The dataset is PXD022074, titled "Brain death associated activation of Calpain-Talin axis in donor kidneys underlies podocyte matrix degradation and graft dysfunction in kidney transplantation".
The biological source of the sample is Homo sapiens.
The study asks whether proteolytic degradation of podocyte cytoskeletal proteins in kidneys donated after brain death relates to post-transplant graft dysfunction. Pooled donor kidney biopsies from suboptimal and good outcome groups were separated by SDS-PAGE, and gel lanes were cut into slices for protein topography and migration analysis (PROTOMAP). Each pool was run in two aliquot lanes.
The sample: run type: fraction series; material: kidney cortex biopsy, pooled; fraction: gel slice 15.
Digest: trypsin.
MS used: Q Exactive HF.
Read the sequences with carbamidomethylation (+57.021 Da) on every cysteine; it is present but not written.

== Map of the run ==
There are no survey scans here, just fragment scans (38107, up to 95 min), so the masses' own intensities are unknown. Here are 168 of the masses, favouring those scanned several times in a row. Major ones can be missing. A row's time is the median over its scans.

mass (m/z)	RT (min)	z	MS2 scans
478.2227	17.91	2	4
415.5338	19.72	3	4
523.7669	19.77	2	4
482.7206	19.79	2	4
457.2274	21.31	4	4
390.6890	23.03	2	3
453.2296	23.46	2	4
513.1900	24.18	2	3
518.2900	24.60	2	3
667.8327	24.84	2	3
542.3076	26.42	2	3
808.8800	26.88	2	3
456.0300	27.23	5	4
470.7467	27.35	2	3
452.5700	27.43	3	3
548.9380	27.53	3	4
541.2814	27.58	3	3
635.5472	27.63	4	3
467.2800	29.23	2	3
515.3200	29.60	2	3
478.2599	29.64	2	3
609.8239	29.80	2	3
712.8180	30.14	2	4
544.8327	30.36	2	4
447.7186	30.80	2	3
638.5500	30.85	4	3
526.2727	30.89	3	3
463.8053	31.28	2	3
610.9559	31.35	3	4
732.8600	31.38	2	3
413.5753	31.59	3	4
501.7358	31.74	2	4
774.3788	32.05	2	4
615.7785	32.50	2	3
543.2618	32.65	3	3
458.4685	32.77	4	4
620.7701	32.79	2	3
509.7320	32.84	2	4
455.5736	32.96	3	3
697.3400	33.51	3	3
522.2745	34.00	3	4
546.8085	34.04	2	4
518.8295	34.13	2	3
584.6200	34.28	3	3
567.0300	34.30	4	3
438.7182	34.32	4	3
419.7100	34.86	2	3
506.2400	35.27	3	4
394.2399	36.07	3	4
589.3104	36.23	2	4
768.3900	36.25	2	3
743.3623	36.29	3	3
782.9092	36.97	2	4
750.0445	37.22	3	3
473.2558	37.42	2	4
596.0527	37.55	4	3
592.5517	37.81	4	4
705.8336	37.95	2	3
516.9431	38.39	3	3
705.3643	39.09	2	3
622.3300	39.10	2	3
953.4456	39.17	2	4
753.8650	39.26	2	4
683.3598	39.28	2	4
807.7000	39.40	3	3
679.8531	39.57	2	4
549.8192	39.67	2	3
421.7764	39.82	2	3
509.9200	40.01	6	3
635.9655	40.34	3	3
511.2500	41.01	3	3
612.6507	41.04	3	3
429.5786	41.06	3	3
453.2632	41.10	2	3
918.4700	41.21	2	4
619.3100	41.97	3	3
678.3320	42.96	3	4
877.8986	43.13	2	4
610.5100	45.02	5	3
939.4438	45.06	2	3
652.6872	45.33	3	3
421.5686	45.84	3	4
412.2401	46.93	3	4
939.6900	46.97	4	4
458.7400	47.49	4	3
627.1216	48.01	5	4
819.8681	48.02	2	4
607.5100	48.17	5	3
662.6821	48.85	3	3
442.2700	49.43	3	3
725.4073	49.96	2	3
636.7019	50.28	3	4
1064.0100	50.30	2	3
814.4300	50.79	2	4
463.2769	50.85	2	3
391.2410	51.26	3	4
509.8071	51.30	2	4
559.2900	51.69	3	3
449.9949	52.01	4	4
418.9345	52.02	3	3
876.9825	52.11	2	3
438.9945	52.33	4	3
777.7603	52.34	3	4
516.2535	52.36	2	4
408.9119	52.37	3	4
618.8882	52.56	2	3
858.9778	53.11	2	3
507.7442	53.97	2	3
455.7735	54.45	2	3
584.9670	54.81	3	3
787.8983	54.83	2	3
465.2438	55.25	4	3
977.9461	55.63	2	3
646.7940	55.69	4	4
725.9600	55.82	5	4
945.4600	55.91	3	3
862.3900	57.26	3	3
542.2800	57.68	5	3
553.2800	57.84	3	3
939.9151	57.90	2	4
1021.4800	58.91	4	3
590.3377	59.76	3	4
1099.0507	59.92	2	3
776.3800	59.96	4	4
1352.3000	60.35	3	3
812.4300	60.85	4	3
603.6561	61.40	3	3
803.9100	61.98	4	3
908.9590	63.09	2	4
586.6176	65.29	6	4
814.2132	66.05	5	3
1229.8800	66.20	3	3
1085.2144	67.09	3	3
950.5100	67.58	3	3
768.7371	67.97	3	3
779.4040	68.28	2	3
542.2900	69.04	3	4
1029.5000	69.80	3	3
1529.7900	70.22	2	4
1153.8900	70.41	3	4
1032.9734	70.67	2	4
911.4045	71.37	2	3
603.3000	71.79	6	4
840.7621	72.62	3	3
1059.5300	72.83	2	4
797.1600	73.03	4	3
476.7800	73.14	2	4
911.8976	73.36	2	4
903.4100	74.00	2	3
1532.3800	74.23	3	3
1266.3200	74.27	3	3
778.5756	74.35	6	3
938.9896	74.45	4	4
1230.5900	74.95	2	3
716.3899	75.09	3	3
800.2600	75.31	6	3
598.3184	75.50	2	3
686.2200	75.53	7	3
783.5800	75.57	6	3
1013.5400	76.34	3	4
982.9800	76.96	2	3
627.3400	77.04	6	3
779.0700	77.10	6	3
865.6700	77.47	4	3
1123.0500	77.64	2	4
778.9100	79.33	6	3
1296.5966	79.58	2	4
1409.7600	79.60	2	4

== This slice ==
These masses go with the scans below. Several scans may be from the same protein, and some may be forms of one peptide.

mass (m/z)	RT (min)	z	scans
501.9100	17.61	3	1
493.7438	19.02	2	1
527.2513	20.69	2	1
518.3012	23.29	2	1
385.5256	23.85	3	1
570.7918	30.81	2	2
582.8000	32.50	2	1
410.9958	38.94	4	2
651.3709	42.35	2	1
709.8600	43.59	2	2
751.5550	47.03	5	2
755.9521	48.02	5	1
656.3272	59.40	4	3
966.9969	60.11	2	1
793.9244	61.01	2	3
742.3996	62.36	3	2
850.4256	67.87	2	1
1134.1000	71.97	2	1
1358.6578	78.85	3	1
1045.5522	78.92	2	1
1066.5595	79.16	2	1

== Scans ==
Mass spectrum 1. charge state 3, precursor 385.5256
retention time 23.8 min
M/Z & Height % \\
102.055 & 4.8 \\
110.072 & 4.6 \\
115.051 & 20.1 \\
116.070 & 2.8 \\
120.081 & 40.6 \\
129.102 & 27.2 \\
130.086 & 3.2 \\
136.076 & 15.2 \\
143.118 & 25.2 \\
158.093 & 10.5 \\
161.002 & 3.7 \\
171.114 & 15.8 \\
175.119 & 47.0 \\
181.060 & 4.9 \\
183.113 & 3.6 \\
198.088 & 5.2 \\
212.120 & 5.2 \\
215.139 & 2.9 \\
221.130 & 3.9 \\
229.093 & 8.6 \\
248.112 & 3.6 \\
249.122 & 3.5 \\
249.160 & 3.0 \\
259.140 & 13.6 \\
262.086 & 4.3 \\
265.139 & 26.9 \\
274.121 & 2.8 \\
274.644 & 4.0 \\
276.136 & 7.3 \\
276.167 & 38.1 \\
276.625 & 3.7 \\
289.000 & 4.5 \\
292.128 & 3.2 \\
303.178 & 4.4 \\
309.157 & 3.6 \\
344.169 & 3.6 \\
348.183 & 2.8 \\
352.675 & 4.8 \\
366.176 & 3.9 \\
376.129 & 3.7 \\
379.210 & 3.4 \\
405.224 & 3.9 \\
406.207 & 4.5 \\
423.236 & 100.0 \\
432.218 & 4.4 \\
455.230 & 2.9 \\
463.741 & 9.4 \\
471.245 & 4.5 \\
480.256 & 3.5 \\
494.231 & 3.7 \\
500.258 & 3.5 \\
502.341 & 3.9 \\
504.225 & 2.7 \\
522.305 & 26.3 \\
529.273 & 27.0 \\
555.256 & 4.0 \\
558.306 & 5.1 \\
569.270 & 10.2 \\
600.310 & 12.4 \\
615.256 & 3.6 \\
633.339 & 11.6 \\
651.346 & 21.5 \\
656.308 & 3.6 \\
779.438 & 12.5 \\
Peak annotations: 423.236 = y3, 175.119 = y1, 120.081 = imm(F), 276.167 = y2, 522.305 = y4, 651.346 = y5, 115.051 = b2, 259.140 = y2-NH3, 779.438 = y6, 633.339 = y5-H2O, 158.093 = y1-NH3, 569.270 = b6-CH4SO, 463.741 = y7++, 229.093 = b3, 276.136 = internal-M[Oxidation]K, 212.120 = y3++, 102.055 = imm(E), 406.207 = y3-NH3, 262.086 = internal-NM[Oxidation], 221.130 = internal-FT-CO, 405.224 = y3-H2O, 376.129 = b4, 615.256 = b6-H2O, 249.122 = internal-FT, 455.230 = y7-NH3++, 504.225 = b5
Peptide matches:
#1 GGNM[Oxidation]KEVFTR 0.99
Protein: Creatine kinase B-type (CKB, P12277)

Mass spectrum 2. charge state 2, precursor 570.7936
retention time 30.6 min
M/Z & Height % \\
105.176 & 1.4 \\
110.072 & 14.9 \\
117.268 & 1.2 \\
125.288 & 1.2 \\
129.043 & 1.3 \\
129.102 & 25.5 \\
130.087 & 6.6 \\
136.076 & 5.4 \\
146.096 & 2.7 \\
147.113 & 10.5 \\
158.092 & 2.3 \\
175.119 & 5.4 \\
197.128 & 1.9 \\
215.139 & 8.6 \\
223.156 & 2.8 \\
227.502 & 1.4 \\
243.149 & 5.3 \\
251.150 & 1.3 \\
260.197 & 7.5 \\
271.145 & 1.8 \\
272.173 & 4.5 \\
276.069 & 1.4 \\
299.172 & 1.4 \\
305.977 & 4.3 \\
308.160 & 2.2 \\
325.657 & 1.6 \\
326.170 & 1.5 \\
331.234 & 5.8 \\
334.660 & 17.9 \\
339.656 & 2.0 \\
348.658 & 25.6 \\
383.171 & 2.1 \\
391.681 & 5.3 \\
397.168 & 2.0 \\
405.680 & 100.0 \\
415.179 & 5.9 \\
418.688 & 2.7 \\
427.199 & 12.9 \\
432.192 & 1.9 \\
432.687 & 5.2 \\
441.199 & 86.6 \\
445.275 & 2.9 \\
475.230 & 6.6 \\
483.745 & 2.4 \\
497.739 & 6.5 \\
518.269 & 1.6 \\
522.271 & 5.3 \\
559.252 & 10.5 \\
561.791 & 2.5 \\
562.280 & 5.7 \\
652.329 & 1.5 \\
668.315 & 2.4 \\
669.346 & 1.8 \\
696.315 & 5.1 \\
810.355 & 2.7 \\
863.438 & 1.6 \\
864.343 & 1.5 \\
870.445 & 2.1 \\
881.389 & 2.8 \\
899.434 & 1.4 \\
Peak annotations: 405.680 = b7++, 441.199 = b8++, 348.658 = b6++, 129.102 = y1-H2O, 110.072 = imm(H), 559.252 = b5, 147.113 = y1, 260.197 = y2, 130.087 = y1-NH3, 497.739 = b9++, 331.234 = y3, 562.280 = parent-NH3++, 243.149 = a2, 432.687 = b8-NH3++, 696.315 = b6, 445.275 = y4, 881.389 = b8, 810.355 = b7, 561.791 = parent-H2O++, 668.315 = a6, 870.445 = y8, 339.656 = b6-H2O++, 397.168 = b7-NH3++, 432.192 = b8-H2O++, 271.145 = b2, 299.172 = internal-NAL
Peptide matches:
#1 [Delta:H(2)C(2)]-PFSNSHNALK 0.90
Protein: Creatine kinase B-type (CKB, P12277)

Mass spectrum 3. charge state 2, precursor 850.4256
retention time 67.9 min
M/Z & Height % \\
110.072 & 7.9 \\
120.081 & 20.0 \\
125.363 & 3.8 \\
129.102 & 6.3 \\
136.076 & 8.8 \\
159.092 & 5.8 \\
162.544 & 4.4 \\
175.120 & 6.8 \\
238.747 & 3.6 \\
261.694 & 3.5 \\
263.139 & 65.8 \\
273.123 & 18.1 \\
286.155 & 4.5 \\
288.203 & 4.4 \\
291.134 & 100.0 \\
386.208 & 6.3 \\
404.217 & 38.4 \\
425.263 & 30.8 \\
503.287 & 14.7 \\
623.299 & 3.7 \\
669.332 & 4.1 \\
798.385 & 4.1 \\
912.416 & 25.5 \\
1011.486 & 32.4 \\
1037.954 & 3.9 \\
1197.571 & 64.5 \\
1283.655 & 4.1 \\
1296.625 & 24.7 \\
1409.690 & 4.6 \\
Peak annotations: 291.134 = b2, 263.139 = a2, 1197.571 = y9, 404.217 = b3, 1011.486 = y8, 425.263 = y3, 912.416 = y7, 1296.625 = y10, 120.081 = imm(F), 273.123 = b2-H2O, 503.287 = b4, 110.072 = imm(H), 175.120 = y1, 386.208 = b3-H2O, 159.092 = imm(W), 286.155 = internal-VW, 288.203 = y2, 669.332 = y5, 798.385 = y6
Peptide matches:
#1 [Acetyl]-TFLVWVNEEDHLR 0.90
Protein: Creatine kinase B-type (CKB, P12277)

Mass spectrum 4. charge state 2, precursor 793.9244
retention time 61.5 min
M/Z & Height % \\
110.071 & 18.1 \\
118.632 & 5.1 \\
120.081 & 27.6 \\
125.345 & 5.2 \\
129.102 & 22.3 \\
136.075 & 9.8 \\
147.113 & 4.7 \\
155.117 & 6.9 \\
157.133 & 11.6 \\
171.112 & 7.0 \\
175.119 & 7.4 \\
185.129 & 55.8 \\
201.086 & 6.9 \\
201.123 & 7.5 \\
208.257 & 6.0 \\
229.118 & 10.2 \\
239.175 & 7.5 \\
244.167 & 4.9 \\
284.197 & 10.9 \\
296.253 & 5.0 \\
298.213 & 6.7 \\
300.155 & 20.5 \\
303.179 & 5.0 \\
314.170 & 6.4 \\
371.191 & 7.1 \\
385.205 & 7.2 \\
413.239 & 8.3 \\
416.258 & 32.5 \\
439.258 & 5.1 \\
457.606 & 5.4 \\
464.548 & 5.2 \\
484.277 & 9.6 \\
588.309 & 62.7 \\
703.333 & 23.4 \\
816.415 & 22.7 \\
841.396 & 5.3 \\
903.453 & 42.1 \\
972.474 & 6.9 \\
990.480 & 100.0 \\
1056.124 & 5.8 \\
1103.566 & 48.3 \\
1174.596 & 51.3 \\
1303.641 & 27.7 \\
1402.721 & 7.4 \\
Peak annotations: 990.480 = y10, 588.309 = y6, 185.129 = b2, 1174.596 = y12, 1103.566 = y11, 903.453 = y9, 416.258 = y4, 1303.641 = y13, 703.333 = y7, 816.415 = y8, 300.155 = internal-AVE, 157.133 = a2, 284.197 = b3, 229.118 = internal-VE, 484.277 = b5, 413.239 = b4, 201.123 = internal-LS, 175.119 = y1, 1402.721 = y14, 371.191 = internal-AVEA, 171.112 = internal-AV, 201.086 = internal-EA, 972.474 = y10-H2O, 314.170 = internal-EAL, 303.179 = y3
Peptide matches:
#1 LAVEALSSLDGDLAGR 0.99
Protein: Creatine kinase B-type (CKB, P12277)

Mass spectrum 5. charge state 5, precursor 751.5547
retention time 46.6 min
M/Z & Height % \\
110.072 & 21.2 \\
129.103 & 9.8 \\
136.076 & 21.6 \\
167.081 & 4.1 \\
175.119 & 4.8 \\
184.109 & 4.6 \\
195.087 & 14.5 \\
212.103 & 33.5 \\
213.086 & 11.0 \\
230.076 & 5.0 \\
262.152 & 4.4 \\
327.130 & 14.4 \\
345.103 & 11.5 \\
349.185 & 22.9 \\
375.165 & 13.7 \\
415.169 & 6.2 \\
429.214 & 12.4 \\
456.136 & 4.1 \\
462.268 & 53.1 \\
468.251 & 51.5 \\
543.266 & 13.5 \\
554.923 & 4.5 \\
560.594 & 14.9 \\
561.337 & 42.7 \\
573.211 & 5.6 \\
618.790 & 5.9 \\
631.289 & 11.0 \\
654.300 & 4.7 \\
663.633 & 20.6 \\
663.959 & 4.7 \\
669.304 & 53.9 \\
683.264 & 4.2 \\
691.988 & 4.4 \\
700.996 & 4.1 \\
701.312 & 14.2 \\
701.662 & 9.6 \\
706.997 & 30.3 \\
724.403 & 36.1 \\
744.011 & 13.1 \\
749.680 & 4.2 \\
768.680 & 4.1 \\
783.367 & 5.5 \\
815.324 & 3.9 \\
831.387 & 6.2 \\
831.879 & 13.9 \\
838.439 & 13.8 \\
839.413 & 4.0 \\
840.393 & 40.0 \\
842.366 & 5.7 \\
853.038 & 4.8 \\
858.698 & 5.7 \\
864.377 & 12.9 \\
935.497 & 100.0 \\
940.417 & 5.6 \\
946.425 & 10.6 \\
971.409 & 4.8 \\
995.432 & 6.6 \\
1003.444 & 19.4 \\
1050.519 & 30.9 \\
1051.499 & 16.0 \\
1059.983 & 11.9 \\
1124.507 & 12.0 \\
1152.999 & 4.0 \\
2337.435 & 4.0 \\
Peak annotations: 935.497 = y8, 669.304 = b12++, 462.268 = y4, 468.251 = y8++, 561.337 = y5, 840.393 = b15++, 724.403 = y6, 212.103 = internal-NP, 1050.519 = y9, 706.997 = b19+++, 349.185 = y3, 136.076 = imm(Y), 110.072 = imm(H), 1003.444 = b18++, 1051.499 = b19-NH3++, 560.594 = b15+++, 195.087 = b2, 327.130 = internal-NPD, 831.879 = b15-NH3++, 838.439 = y7, 375.165 = internal-PNY, 543.266 = b5, 864.377 = b24+++, 1059.983 = b19++, 345.103 = internal-GGDD, 631.289 = b17+++, 213.086 = internal-PD, 946.425 = b17++, 831.387 = b15-H2O++, 415.169 = b4, 618.790 = b11++, 842.366 = b8, 940.417 = b26+++, 783.367 = b14++, 230.076 = internal-DN, 971.409 = b9, 175.119 = y1, 184.109 = internal-NP-CO, 262.152 = y2, 749.680 = b20+++, 768.680 = b21+++
Peptide matches:
#1 HGGYKPSDEHKTDLNPDNLQGGDDLDPNYVLSSR 0.99
Protein: Creatine kinase B-type (CKB, P12277)

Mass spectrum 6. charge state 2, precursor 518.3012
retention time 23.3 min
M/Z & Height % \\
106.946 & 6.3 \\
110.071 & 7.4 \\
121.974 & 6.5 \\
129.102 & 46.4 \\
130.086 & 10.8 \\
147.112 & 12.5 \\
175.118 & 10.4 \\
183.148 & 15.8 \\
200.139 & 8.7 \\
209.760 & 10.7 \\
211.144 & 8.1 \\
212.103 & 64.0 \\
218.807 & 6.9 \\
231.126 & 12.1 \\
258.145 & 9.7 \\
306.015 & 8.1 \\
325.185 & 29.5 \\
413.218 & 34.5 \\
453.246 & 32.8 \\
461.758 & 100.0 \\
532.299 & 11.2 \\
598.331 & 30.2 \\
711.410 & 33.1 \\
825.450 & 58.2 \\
Peak annotations: 461.758 = y8++, 212.103 = internal-PN, 825.450 = y7, 129.102 = y1-H2O, 413.218 = y3, 711.410 = y6, 453.246 = y8-NH3++, 598.331 = y5, 325.185 = b3, 183.148 = a2, 147.112 = y1, 130.086 = y1-NH3, 258.145 = y2-H2O, 211.144 = b2, 110.071 = imm(H)
Peptide matches:
#1 LPNLGKHEK 0.99
Protein: Creatine kinase B-type (CKB, P12277)

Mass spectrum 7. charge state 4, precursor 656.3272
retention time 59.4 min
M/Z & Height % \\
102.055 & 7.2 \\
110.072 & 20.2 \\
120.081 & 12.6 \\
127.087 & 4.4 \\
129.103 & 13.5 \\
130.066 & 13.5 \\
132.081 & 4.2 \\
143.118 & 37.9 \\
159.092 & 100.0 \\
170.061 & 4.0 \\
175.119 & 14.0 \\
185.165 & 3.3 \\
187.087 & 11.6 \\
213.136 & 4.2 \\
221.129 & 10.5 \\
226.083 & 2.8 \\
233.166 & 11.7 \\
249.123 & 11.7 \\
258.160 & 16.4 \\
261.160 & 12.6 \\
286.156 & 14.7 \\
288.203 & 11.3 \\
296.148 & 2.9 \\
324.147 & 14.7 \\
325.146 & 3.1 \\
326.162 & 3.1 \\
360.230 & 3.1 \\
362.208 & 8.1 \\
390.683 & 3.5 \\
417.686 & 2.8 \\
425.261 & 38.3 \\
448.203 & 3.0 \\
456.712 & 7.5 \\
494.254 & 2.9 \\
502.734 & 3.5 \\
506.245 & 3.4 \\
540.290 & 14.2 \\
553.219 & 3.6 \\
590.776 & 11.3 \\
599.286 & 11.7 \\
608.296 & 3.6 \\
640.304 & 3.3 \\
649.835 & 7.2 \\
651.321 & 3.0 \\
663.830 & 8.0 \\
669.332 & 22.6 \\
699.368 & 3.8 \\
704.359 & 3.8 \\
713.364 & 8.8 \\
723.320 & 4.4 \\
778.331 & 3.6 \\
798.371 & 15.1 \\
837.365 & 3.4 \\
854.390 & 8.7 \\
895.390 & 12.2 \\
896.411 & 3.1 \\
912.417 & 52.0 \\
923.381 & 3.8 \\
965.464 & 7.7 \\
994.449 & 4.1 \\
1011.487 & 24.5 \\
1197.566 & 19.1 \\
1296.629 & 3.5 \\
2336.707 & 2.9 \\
Compared with scan 3, the neutral mass is about 922.44 Da heavier. Recurring here: scan 3's y2, y3, y5, y6, y7, y8, y9 and y10.
Peak annotations: 159.092 = imm(W), 912.417 = y7, 425.261 = y3, 143.118 = a2, 1011.487 = y8, 669.332 = y5, 110.072 = imm(H), 1197.566 = y9, 258.160 = internal-VW-CO, 798.371 = y6, 286.156 = internal-VW, 324.147 = internal-WH, 540.290 = y4, 175.119 = y1, 120.081 = imm(F), 261.160 = internal-FL, 895.390 = y7-NH3, 249.123 = internal-TF, 233.166 = internal-FL-CO, 599.286 = y9++, 590.776 = y9-NH3++, 288.203 = y2, 221.129 = internal-TF-CO, 713.364 = b12++, 362.208 = internal-TFL, 663.830 = b11++, 965.464 = b8, 456.712 = y7++, 102.055 = imm(E), 723.320 = b6, 213.136 = y3++, 994.449 = y8-NH3, 704.359 = b12-H2O++, 608.296 = b5, 553.219 = internal-WHND, 1296.629 = y10, 390.683 = y6-H2O++, 837.365 = b7, 506.245 = y8++, 640.304 = y10-NH3++, 326.162 = y5-H2O++, 360.230 = internal-FLV, 448.203 = y7-NH3++, 651.321 = y5-H2O, 296.148 = internal-WH-CO, 494.254 = b4
Peptide matches:
#1 GIWHNDNKTFLVWVNEEDHLR 0.99
Protein: Creatine kinase B-type (CKB, P12277)

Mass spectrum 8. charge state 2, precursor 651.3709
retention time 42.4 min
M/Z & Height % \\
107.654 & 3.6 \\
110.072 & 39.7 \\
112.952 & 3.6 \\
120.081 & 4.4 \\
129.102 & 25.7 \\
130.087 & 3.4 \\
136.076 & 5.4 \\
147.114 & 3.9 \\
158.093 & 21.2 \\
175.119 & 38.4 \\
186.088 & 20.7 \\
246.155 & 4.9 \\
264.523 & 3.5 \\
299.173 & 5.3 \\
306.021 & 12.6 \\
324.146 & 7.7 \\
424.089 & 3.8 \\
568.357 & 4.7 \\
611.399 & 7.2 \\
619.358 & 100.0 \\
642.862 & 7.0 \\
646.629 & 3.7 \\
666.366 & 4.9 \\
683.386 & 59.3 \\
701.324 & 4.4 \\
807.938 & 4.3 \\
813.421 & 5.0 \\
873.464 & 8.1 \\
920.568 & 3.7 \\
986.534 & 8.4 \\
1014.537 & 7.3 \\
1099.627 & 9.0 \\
Peak annotations: 619.358 = y5, 683.386 = b6, 175.119 = y1, 158.093 = a2, 186.088 = b2, 1099.627 = y9-NH3, 986.534 = y8-NH3, 873.464 = y7-NH3, 1014.537 = b9, 642.862 = parent-NH3++, 136.076 = imm(Y), 299.173 = b3, 666.366 = b6-NH3, 568.357 = b5
Peptide matches:
#1 NALLRDPYALR 0.99
Protein: Phosphorylase b kinase gamma catalytic chain, liver/testis isoform (PHKG2, P15735)

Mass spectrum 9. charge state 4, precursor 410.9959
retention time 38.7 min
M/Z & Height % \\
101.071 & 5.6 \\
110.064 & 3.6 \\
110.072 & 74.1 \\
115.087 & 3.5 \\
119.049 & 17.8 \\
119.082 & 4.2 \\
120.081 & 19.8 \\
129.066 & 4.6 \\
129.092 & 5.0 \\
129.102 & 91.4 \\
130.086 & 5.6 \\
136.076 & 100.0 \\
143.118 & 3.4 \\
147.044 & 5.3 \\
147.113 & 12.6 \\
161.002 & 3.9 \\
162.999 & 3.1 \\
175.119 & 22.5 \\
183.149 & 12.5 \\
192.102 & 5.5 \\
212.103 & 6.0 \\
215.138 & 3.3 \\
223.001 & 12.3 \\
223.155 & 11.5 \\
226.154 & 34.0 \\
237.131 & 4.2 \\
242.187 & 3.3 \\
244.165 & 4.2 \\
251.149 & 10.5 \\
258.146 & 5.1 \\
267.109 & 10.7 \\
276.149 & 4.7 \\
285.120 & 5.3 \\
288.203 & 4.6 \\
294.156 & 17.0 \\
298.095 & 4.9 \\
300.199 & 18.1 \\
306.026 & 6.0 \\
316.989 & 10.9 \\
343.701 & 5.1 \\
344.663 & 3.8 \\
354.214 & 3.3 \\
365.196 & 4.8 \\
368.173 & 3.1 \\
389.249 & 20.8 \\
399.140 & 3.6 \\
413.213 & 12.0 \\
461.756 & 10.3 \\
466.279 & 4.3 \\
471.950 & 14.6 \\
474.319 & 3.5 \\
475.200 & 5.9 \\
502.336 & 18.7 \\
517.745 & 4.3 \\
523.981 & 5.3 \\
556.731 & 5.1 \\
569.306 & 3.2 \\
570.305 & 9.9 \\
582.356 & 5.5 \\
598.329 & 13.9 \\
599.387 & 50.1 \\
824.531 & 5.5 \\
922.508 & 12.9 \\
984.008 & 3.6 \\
Against scan 6, the neutral mass is about 605.37 Da heavier. Recurring here: scan 6's y1, y3, y5 and y8++.
Peak annotations: 129.102 = y1-H2O, 110.072 = imm(H), 294.156 = internal-GVH, 471.950 = y12+++, 598.329 = y5, 922.508 = y8, 147.113 = y1, 413.213 = y3, 461.756 = y8++, 101.071 = a2, 130.086 = y1-NH3, 582.356 = y10++, 523.981 = y14+++, 258.146 = y2-H2O, 365.196 = b4, 129.066 = b2, 354.214 = y12++++
Peptide matches:
#1 AGVHIKLPNLGKHEK 0.99
Protein: Creatine kinase B-type (CKB, P12277)
Apparently also in the isolation window: YTCHVQHEGLPKPLTLR/5 at m/z 410.62, with 175.119 = y1, 288.203 = y2, 389.249 = y3, 502.336 = y4, 599.387 = y5, 824.531 = y7

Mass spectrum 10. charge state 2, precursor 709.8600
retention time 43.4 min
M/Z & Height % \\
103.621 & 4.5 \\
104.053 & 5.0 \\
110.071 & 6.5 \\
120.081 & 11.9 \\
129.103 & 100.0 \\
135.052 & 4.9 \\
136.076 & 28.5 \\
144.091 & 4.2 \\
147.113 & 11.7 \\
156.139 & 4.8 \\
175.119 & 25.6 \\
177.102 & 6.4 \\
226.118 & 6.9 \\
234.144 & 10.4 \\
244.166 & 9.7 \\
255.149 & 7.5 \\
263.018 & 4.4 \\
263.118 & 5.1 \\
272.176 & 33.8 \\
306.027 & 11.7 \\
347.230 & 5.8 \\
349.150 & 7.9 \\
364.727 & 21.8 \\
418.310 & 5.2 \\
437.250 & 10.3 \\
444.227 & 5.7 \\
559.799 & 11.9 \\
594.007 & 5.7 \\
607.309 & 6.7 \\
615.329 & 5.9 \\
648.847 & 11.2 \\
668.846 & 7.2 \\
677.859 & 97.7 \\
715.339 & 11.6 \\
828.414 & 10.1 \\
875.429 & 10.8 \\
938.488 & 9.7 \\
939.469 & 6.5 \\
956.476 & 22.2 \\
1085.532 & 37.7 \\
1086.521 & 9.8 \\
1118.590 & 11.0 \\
Peak annotations: none made
Peptide matches: no confident match

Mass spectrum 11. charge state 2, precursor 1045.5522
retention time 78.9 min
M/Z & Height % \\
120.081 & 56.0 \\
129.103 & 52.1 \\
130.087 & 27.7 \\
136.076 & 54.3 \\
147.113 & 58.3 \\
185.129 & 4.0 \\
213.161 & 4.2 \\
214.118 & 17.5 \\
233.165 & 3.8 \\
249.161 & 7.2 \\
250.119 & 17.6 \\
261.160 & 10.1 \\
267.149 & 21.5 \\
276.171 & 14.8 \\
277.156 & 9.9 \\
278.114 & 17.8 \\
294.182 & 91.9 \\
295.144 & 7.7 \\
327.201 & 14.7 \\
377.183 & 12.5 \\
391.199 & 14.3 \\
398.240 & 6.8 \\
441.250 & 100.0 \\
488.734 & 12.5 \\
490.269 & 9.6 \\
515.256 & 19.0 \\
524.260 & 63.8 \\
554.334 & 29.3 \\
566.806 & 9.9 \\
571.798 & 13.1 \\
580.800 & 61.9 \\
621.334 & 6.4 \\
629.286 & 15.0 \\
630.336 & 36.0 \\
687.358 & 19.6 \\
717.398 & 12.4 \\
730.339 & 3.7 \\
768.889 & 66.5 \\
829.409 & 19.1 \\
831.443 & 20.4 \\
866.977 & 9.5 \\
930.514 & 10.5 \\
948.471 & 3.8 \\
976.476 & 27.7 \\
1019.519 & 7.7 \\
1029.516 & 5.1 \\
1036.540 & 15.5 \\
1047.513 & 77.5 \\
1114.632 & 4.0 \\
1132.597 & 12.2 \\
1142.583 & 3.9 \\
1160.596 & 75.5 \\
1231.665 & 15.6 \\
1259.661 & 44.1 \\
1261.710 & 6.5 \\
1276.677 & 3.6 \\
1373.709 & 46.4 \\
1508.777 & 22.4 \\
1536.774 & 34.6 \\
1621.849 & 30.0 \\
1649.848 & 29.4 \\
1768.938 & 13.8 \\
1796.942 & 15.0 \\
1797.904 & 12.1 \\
Peak annotations: 441.250 = y3, 294.182 = y2, 1047.513 = b9, 1160.596 = b10, 768.889 = b13++, 524.260 = b9++, 580.800 = b10++, 147.113 = y1, 120.081 = imm(F), 136.076 = imm(Y), 129.103 = y1-H2O, 1373.709 = b12, 1259.661 = b11, 630.336 = b11++, 1536.774 = b13, 1649.848 = b14, 554.334 = y4, 130.087 = y1-NH3, 976.476 = b8, 1508.777 = a13, 267.149 = internal-FF-CO, 831.443 = y6, 687.358 = b12++, 829.409 = b7, 515.256 = b9-H2O++, 278.114 = internal-NY, 250.119 = internal-NY-CO, 214.118 = internal-VN, 1231.665 = a11, 1036.540 = parent-H2O++, 629.286 = b5, 276.171 = y2-H2O, 327.201 = internal-LVN, 391.199 = internal-NYI, 571.798 = b10-H2O++, 377.183 = internal-VNY, 717.398 = y5, 1132.597 = a10, 930.514 = y7, 261.160 = internal-IF, 277.156 = y2-NH3, 490.269 = internal-LVNY, 866.977 = y14++, 295.144 = internal-FF, 1019.519 = a9, 398.240 = internal-ALVN, 1261.710 = y10, 621.334 = b11-H2O++, 213.161 = internal-LV, 185.129 = internal-AL, 1114.632 = y9, 1142.583 = b10-H2O, 233.165 = internal-IF-CO, 730.339 = b6
Peptide matches:
#1 ELDRDTVFALVNYIFFK 0.99
Protein: Alpha-1-antitrypsin (SERPINA1, P01009)

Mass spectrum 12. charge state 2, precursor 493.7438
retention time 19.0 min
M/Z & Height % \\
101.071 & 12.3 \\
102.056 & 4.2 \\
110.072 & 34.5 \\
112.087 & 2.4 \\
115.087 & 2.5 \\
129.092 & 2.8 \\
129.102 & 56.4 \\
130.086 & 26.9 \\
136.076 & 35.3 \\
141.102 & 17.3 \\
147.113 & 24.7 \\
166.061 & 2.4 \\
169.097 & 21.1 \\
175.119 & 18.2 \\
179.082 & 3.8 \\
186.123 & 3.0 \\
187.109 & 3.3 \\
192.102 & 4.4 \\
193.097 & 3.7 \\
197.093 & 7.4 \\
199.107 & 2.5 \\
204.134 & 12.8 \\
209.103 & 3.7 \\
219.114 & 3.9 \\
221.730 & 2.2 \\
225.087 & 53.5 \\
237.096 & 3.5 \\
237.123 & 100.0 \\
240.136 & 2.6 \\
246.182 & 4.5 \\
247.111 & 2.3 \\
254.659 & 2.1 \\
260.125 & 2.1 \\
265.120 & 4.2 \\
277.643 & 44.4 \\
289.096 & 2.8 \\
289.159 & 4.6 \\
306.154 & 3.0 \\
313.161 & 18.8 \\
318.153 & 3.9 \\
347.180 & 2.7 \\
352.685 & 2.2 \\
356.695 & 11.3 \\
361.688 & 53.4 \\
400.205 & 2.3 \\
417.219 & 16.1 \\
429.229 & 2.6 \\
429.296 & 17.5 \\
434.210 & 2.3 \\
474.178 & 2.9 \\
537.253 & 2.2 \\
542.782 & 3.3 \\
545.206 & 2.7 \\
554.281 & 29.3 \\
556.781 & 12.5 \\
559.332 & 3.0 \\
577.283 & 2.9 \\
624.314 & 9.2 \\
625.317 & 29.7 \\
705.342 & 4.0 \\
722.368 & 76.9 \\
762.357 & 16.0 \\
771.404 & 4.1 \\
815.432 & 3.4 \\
Peak annotations: 237.123 = a2, 722.368 = y6, 361.688 = y6++, 277.643 = y4++, 136.076 = imm(Y), 110.072 = imm(H), 625.317 = y5, 554.281 = y4, 169.097 = internal-PA, 313.161 = y5++, 175.119 = y1, 141.102 = internal-PA-CO, 417.219 = y3, 101.071 = imm(Q), 289.159 = y2, 265.120 = b2, 705.342 = y6-NH3, 209.103 = internal-AH, 306.154 = internal-PAH, 112.087 = imm(R-NH3), 247.111 = b2-H2O, 537.253 = y4-NH3
Peptide matches:
#1 TYPAHQNR 0.99
Protein: WD repeat and FYVE domain-containing protein 1 (WDFY1, Q8IWB7)

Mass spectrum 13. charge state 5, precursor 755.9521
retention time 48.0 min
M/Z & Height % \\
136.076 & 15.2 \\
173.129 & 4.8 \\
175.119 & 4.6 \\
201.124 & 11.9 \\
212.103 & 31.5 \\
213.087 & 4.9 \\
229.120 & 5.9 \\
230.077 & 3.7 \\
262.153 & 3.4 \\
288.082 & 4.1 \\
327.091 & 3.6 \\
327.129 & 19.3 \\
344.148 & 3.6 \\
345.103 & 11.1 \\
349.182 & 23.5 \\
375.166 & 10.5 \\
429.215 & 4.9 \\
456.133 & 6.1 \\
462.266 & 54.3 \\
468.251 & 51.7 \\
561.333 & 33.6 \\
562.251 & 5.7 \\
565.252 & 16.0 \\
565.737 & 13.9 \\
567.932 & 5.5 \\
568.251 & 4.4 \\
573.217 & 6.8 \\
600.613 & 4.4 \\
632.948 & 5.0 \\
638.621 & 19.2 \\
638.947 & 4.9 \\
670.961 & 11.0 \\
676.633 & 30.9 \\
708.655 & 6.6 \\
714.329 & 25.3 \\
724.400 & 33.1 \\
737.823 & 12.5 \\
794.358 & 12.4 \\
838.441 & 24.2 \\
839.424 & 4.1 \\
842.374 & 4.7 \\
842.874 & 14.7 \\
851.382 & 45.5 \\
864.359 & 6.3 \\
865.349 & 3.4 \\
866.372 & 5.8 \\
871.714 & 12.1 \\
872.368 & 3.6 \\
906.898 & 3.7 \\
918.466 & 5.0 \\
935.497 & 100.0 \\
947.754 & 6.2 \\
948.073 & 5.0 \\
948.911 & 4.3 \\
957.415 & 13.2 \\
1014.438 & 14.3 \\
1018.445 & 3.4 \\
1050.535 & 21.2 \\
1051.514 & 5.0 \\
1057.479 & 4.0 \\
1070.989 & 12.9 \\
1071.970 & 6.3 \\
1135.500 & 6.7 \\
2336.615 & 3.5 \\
Peak annotations: none made
Peptide matches: no confident match

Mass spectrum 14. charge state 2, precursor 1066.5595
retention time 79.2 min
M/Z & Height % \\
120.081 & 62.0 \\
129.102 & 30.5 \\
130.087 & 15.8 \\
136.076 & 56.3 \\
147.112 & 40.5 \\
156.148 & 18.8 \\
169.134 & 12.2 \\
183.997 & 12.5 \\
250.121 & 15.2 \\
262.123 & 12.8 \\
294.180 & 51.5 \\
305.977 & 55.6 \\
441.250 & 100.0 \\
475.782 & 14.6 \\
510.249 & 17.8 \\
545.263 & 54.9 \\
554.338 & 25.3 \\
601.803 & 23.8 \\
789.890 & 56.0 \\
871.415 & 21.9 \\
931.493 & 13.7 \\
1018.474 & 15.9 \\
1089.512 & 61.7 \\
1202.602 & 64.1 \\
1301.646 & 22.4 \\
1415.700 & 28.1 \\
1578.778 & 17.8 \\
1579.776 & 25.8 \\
Peak annotations: none made
Peptide matches: no reliable match

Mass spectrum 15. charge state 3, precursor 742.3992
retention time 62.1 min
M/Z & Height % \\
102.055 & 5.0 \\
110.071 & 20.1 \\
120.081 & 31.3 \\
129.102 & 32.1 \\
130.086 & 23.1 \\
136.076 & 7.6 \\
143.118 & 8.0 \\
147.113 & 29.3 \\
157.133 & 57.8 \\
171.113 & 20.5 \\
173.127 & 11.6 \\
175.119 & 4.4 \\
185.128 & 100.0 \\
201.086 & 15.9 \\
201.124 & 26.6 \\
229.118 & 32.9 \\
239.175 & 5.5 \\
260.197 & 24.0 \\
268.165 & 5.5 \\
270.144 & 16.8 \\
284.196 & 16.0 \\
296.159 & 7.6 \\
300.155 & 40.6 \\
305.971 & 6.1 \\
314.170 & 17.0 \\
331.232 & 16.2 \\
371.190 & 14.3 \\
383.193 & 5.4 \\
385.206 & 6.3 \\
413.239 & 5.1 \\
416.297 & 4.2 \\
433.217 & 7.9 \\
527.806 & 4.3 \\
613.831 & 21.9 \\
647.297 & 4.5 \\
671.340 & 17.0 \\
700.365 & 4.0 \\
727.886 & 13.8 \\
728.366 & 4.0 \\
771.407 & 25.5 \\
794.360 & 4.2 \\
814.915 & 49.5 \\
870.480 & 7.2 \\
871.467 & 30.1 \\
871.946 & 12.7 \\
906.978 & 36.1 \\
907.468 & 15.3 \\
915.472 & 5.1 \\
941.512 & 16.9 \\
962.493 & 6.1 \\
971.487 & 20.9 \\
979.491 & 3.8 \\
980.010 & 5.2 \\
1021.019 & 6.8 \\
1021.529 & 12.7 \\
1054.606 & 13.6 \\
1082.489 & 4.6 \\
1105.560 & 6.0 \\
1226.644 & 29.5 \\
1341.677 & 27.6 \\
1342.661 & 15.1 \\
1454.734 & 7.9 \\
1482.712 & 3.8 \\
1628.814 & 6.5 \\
Relative to scan 4, this peptide measures about 638.34 Da heavier. Shared peaks include scan 4's b2, b3 and b4. Shifted by that mass: that scan's y3 to 941.512 (y8 here), y4 to 1054.606 (y9 here), y6 to 1226.644 (y11 here), y7 to 1341.677 (y12 here), y10 to 1628.814 (y15 here).
Peak annotations: 185.128 = b2, 157.133 = a2, 814.915 = y15++, 300.155 = internal-AVE, 906.978 = y17++, 229.118 = internal-VE, 129.102 = y1-H2O, 871.467 = y16++, 1226.644 = y11, 147.113 = y1, 1341.677 = y12, 201.124 = internal-LS, 771.407 = y14++, 260.197 = y2, 130.086 = y1-NH3, 613.831 = y11++, 971.487 = y18++, 171.113 = internal-AV, 314.170 = internal-EAL, 671.340 = y12++, 941.512 = y8, 331.232 = y3, 284.196 = b3, 201.086 = internal-EA, 371.190 = internal-AVEA, 727.886 = y13++, 1054.606 = y9, 1021.529 = y19++ isotope, 173.127 = internal-LS-CO, 143.118 = internal-AV-CO, 296.159 = internal-EAL-H2O, 136.076 = imm(Y), 870.480 = y7, 1021.019 = y19++, 1628.814 = y15, 962.493 = y18-H2O++, 413.239 = b4, 102.055 = imm(E), 527.806 = y9++
Peptide matches:
#1 LAVEALSSLDGDLAGRYYALK 0.99
Protein: Creatine kinase B-type (CKB, P12277)

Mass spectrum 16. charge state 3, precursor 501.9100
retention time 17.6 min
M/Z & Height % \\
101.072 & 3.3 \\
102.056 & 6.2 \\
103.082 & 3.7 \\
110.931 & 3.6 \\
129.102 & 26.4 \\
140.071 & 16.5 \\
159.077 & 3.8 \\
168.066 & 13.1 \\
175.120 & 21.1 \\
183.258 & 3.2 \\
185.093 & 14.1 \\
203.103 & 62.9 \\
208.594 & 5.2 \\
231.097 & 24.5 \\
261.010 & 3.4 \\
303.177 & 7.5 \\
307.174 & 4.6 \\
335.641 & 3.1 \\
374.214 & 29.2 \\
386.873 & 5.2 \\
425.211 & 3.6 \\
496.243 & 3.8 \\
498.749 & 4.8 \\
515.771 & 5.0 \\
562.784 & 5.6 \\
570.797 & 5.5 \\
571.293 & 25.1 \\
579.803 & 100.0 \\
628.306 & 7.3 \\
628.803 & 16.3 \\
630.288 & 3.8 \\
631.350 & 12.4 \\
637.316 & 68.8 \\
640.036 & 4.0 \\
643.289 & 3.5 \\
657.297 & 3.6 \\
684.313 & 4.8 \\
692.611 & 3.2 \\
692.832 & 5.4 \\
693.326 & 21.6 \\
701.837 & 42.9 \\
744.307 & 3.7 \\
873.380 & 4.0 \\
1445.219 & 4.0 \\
Peak annotations: 579.803 = y9++, 637.316 = y10++, 203.103 = a2, 701.837 = y11++, 374.214 = y3, 571.293 = y9-NH3++, 231.097 = b2, 693.326 = y11-NH3++, 175.120 = y1, 628.803 = y10-NH3++, 631.350 = y5, 303.177 = y2, 628.306 = y10-H2O++, 102.056 = imm(E), 570.797 = y9-H2O++, 692.832 = y11-H2O++, 386.873 = y9+++, 515.771 = y8++, 307.174 = y5-H2O++, 873.380 = b7, 630.288 = b5, 425.211 = y10+++, 101.072 = imm(Q)
Peptide matches:
#1 TEDQRNEEKAQR 0.99
Protein: Guanine nucleotide-binding protein G(s) subunit alpha isoforms short (GNAS, P63092)

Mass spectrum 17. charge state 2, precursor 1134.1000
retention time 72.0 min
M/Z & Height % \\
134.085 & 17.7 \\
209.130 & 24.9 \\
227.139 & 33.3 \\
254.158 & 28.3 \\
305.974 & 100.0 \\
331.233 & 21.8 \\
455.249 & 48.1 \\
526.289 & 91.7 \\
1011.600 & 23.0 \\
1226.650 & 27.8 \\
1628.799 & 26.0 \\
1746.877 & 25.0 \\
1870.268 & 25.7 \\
Peak annotations: 526.289 = b5, 455.249 = b4, 227.139 = b2, 1226.650 = y11, 209.130 = b2-H2O, 331.233 = y3
Peptide matches:
#1 [Acetyl]-LAVEALSSLDGDLAGRYYALK 0.40
Protein: Creatine kinase B-type (CKB, P12277), if the peptide is right

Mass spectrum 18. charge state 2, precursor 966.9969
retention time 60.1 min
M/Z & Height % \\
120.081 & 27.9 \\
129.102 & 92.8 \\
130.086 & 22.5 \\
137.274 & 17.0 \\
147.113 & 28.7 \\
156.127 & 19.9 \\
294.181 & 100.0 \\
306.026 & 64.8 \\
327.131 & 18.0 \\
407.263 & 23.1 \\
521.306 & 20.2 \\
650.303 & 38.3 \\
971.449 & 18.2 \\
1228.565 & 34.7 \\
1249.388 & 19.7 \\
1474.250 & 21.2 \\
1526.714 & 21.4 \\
Peak annotations: 294.181 = y2, 129.102 = y1-H2O, 650.303 = b11++, 1228.565 = b10, 147.113 = y1, 120.081 = imm(F), 407.263 = y3, 130.086 = y1-NH3, 1526.714 = b13, 521.306 = y4, 971.449 = b8
Peptide matches:
#1 EDNQTNRLQEALNLFK 0.90
Protein: Guanine nucleotide-binding protein G(s) subunit alpha isoforms short (GNAS, P63092)

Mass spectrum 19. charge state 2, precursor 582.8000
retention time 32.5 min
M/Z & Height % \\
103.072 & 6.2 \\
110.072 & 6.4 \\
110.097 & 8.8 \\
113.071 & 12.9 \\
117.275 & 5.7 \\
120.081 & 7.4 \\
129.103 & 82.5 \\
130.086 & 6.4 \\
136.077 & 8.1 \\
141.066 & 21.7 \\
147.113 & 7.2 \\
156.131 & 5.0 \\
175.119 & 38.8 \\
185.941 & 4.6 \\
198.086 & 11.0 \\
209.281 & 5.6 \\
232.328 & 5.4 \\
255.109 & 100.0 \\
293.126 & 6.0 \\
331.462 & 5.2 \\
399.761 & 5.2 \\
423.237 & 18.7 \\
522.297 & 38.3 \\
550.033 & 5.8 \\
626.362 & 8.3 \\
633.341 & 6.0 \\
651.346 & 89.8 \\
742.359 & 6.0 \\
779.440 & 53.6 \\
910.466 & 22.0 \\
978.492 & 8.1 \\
Compared with scan 1, the neutral mass is about 10.03 Da heavier. Shared peaks include scan 1's y1, y3, y5 and y6.
Peak annotations: 255.109 = b3, 651.346 = y5, 779.440 = y6, 175.119 = y1, 141.066 = b2, 423.237 = y3, 113.071 = a2, 120.081 = imm(F), 633.341 = y5-H2O, 742.359 = b7
Peptide matches:
#1 [Delta:H(2)C(2)]-GGNMKEVFTR 0.90
Protein: Creatine kinase B-type (CKB, P12277)

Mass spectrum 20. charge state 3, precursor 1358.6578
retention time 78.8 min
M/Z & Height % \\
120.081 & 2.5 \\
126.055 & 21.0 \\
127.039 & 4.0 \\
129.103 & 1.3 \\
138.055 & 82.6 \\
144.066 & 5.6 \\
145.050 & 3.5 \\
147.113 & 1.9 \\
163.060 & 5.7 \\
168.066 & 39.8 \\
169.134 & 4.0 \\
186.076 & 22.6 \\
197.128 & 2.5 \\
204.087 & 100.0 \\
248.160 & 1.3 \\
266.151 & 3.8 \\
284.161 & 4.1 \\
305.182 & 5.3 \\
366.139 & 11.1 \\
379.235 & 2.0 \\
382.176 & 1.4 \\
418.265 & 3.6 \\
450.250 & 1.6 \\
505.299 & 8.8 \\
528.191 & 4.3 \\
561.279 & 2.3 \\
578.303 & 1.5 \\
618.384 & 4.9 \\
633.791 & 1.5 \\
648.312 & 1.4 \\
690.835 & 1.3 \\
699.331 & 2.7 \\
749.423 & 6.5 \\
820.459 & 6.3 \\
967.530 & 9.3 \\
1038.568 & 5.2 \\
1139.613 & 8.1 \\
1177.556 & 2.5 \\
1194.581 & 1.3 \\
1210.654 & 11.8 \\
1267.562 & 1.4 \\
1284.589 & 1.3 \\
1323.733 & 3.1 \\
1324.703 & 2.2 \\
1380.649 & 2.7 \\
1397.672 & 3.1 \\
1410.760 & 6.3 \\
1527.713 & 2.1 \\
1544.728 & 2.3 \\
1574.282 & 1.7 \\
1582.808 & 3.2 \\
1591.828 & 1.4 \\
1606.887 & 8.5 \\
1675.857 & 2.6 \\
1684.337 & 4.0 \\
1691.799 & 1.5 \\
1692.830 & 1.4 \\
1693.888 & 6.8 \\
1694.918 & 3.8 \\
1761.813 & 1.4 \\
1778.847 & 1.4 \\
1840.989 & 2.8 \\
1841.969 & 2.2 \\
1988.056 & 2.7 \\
Peak annotations: none made
Peptide matches: no peptide assigned

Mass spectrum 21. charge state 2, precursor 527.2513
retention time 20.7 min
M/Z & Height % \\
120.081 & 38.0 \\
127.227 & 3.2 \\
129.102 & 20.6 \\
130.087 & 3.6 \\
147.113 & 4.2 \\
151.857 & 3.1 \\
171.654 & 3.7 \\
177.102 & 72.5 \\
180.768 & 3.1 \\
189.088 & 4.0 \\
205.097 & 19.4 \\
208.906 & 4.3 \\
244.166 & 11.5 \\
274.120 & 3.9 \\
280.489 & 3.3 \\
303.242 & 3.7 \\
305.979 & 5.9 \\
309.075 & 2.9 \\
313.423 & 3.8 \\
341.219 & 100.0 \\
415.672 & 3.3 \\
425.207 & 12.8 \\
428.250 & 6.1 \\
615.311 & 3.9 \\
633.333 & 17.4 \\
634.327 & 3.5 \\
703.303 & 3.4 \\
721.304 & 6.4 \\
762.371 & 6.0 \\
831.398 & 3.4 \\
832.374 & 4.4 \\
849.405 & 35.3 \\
Peak annotations: 177.102 = a2, 120.081 = imm(F), 849.405 = y7, 129.102 = y1-H2O, 205.097 = b2, 633.333 = y5, 425.207 = y7++, 762.371 = y6, 832.374 = y7-NH3, 147.113 = y1, 274.120 = b3-H2O, 130.087 = y1-NH3, 831.398 = y7-H2O
Peptide matches:
#1 GFSESERNK 0.99
Protein: eIF5-mimic protein 2 (BZW1, Q7L1Q6)

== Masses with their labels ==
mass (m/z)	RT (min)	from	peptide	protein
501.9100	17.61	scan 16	TEDQRNEEKAQR	GNAS
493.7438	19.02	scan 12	TYPAHQNR	WDFY1
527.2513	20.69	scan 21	GFSESERNK	BZW1
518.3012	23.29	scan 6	LPNLGKHEK	CKB
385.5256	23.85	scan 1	GGNM[Oxidation]KEVFTR	CKB
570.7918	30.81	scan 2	[Delta:H(2)C(2)]-PFSNSHNALK	CKB
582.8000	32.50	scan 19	[Delta:H(2)C(2)]-GGNMKEVFTR	CKB
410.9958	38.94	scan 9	AGVHIKLPNLGKHEK	CKB
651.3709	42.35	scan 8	NALLRDPYALR	PHKG2
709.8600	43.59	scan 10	unknown	-
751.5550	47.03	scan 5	HGGYKPSDEHKTDLNPDNLQGGDDLDPNYVLSSR	CKB
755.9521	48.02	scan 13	unknown	-
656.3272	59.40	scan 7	GIWHNDNKTFLVWVNEEDHLR	CKB
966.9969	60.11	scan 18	EDNQTNRLQEALNLFK	GNAS
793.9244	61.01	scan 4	LAVEALSSLDGDLAGR	CKB
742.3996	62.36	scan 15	LAVEALSSLDGDLAGRYYALK	CKB
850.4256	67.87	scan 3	[Acetyl]-TFLVWVNEEDHLR	CKB
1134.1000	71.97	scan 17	[Acetyl]-LAVEALSSLDGDLAGRYYALK (only a guess)	CKB, if the peptide is right
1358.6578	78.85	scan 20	unknown	-
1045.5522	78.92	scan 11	ELDRDTVFALVNYIFFK	SERPINA1
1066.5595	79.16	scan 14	unknown	-

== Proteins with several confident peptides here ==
- Scans 1, 2, 3, 4, 5, 6, 7, 9, 15 and 19: 9 peptides of Creatine kinase B-type (CKB, P12277). These scans cover residues 2-11, 97-130, 157-177, 216-236, 243-252 and 293-307 of its 381 residues. Scan 17 may belong here too.
- Scans 16 and 18: 2 peptides of Guanine nucleotide-binding protein G(s) subunit alpha isoforms short (GNAS, P63092). These scans cover residues 9-20 and 259-274 of its 394 residues.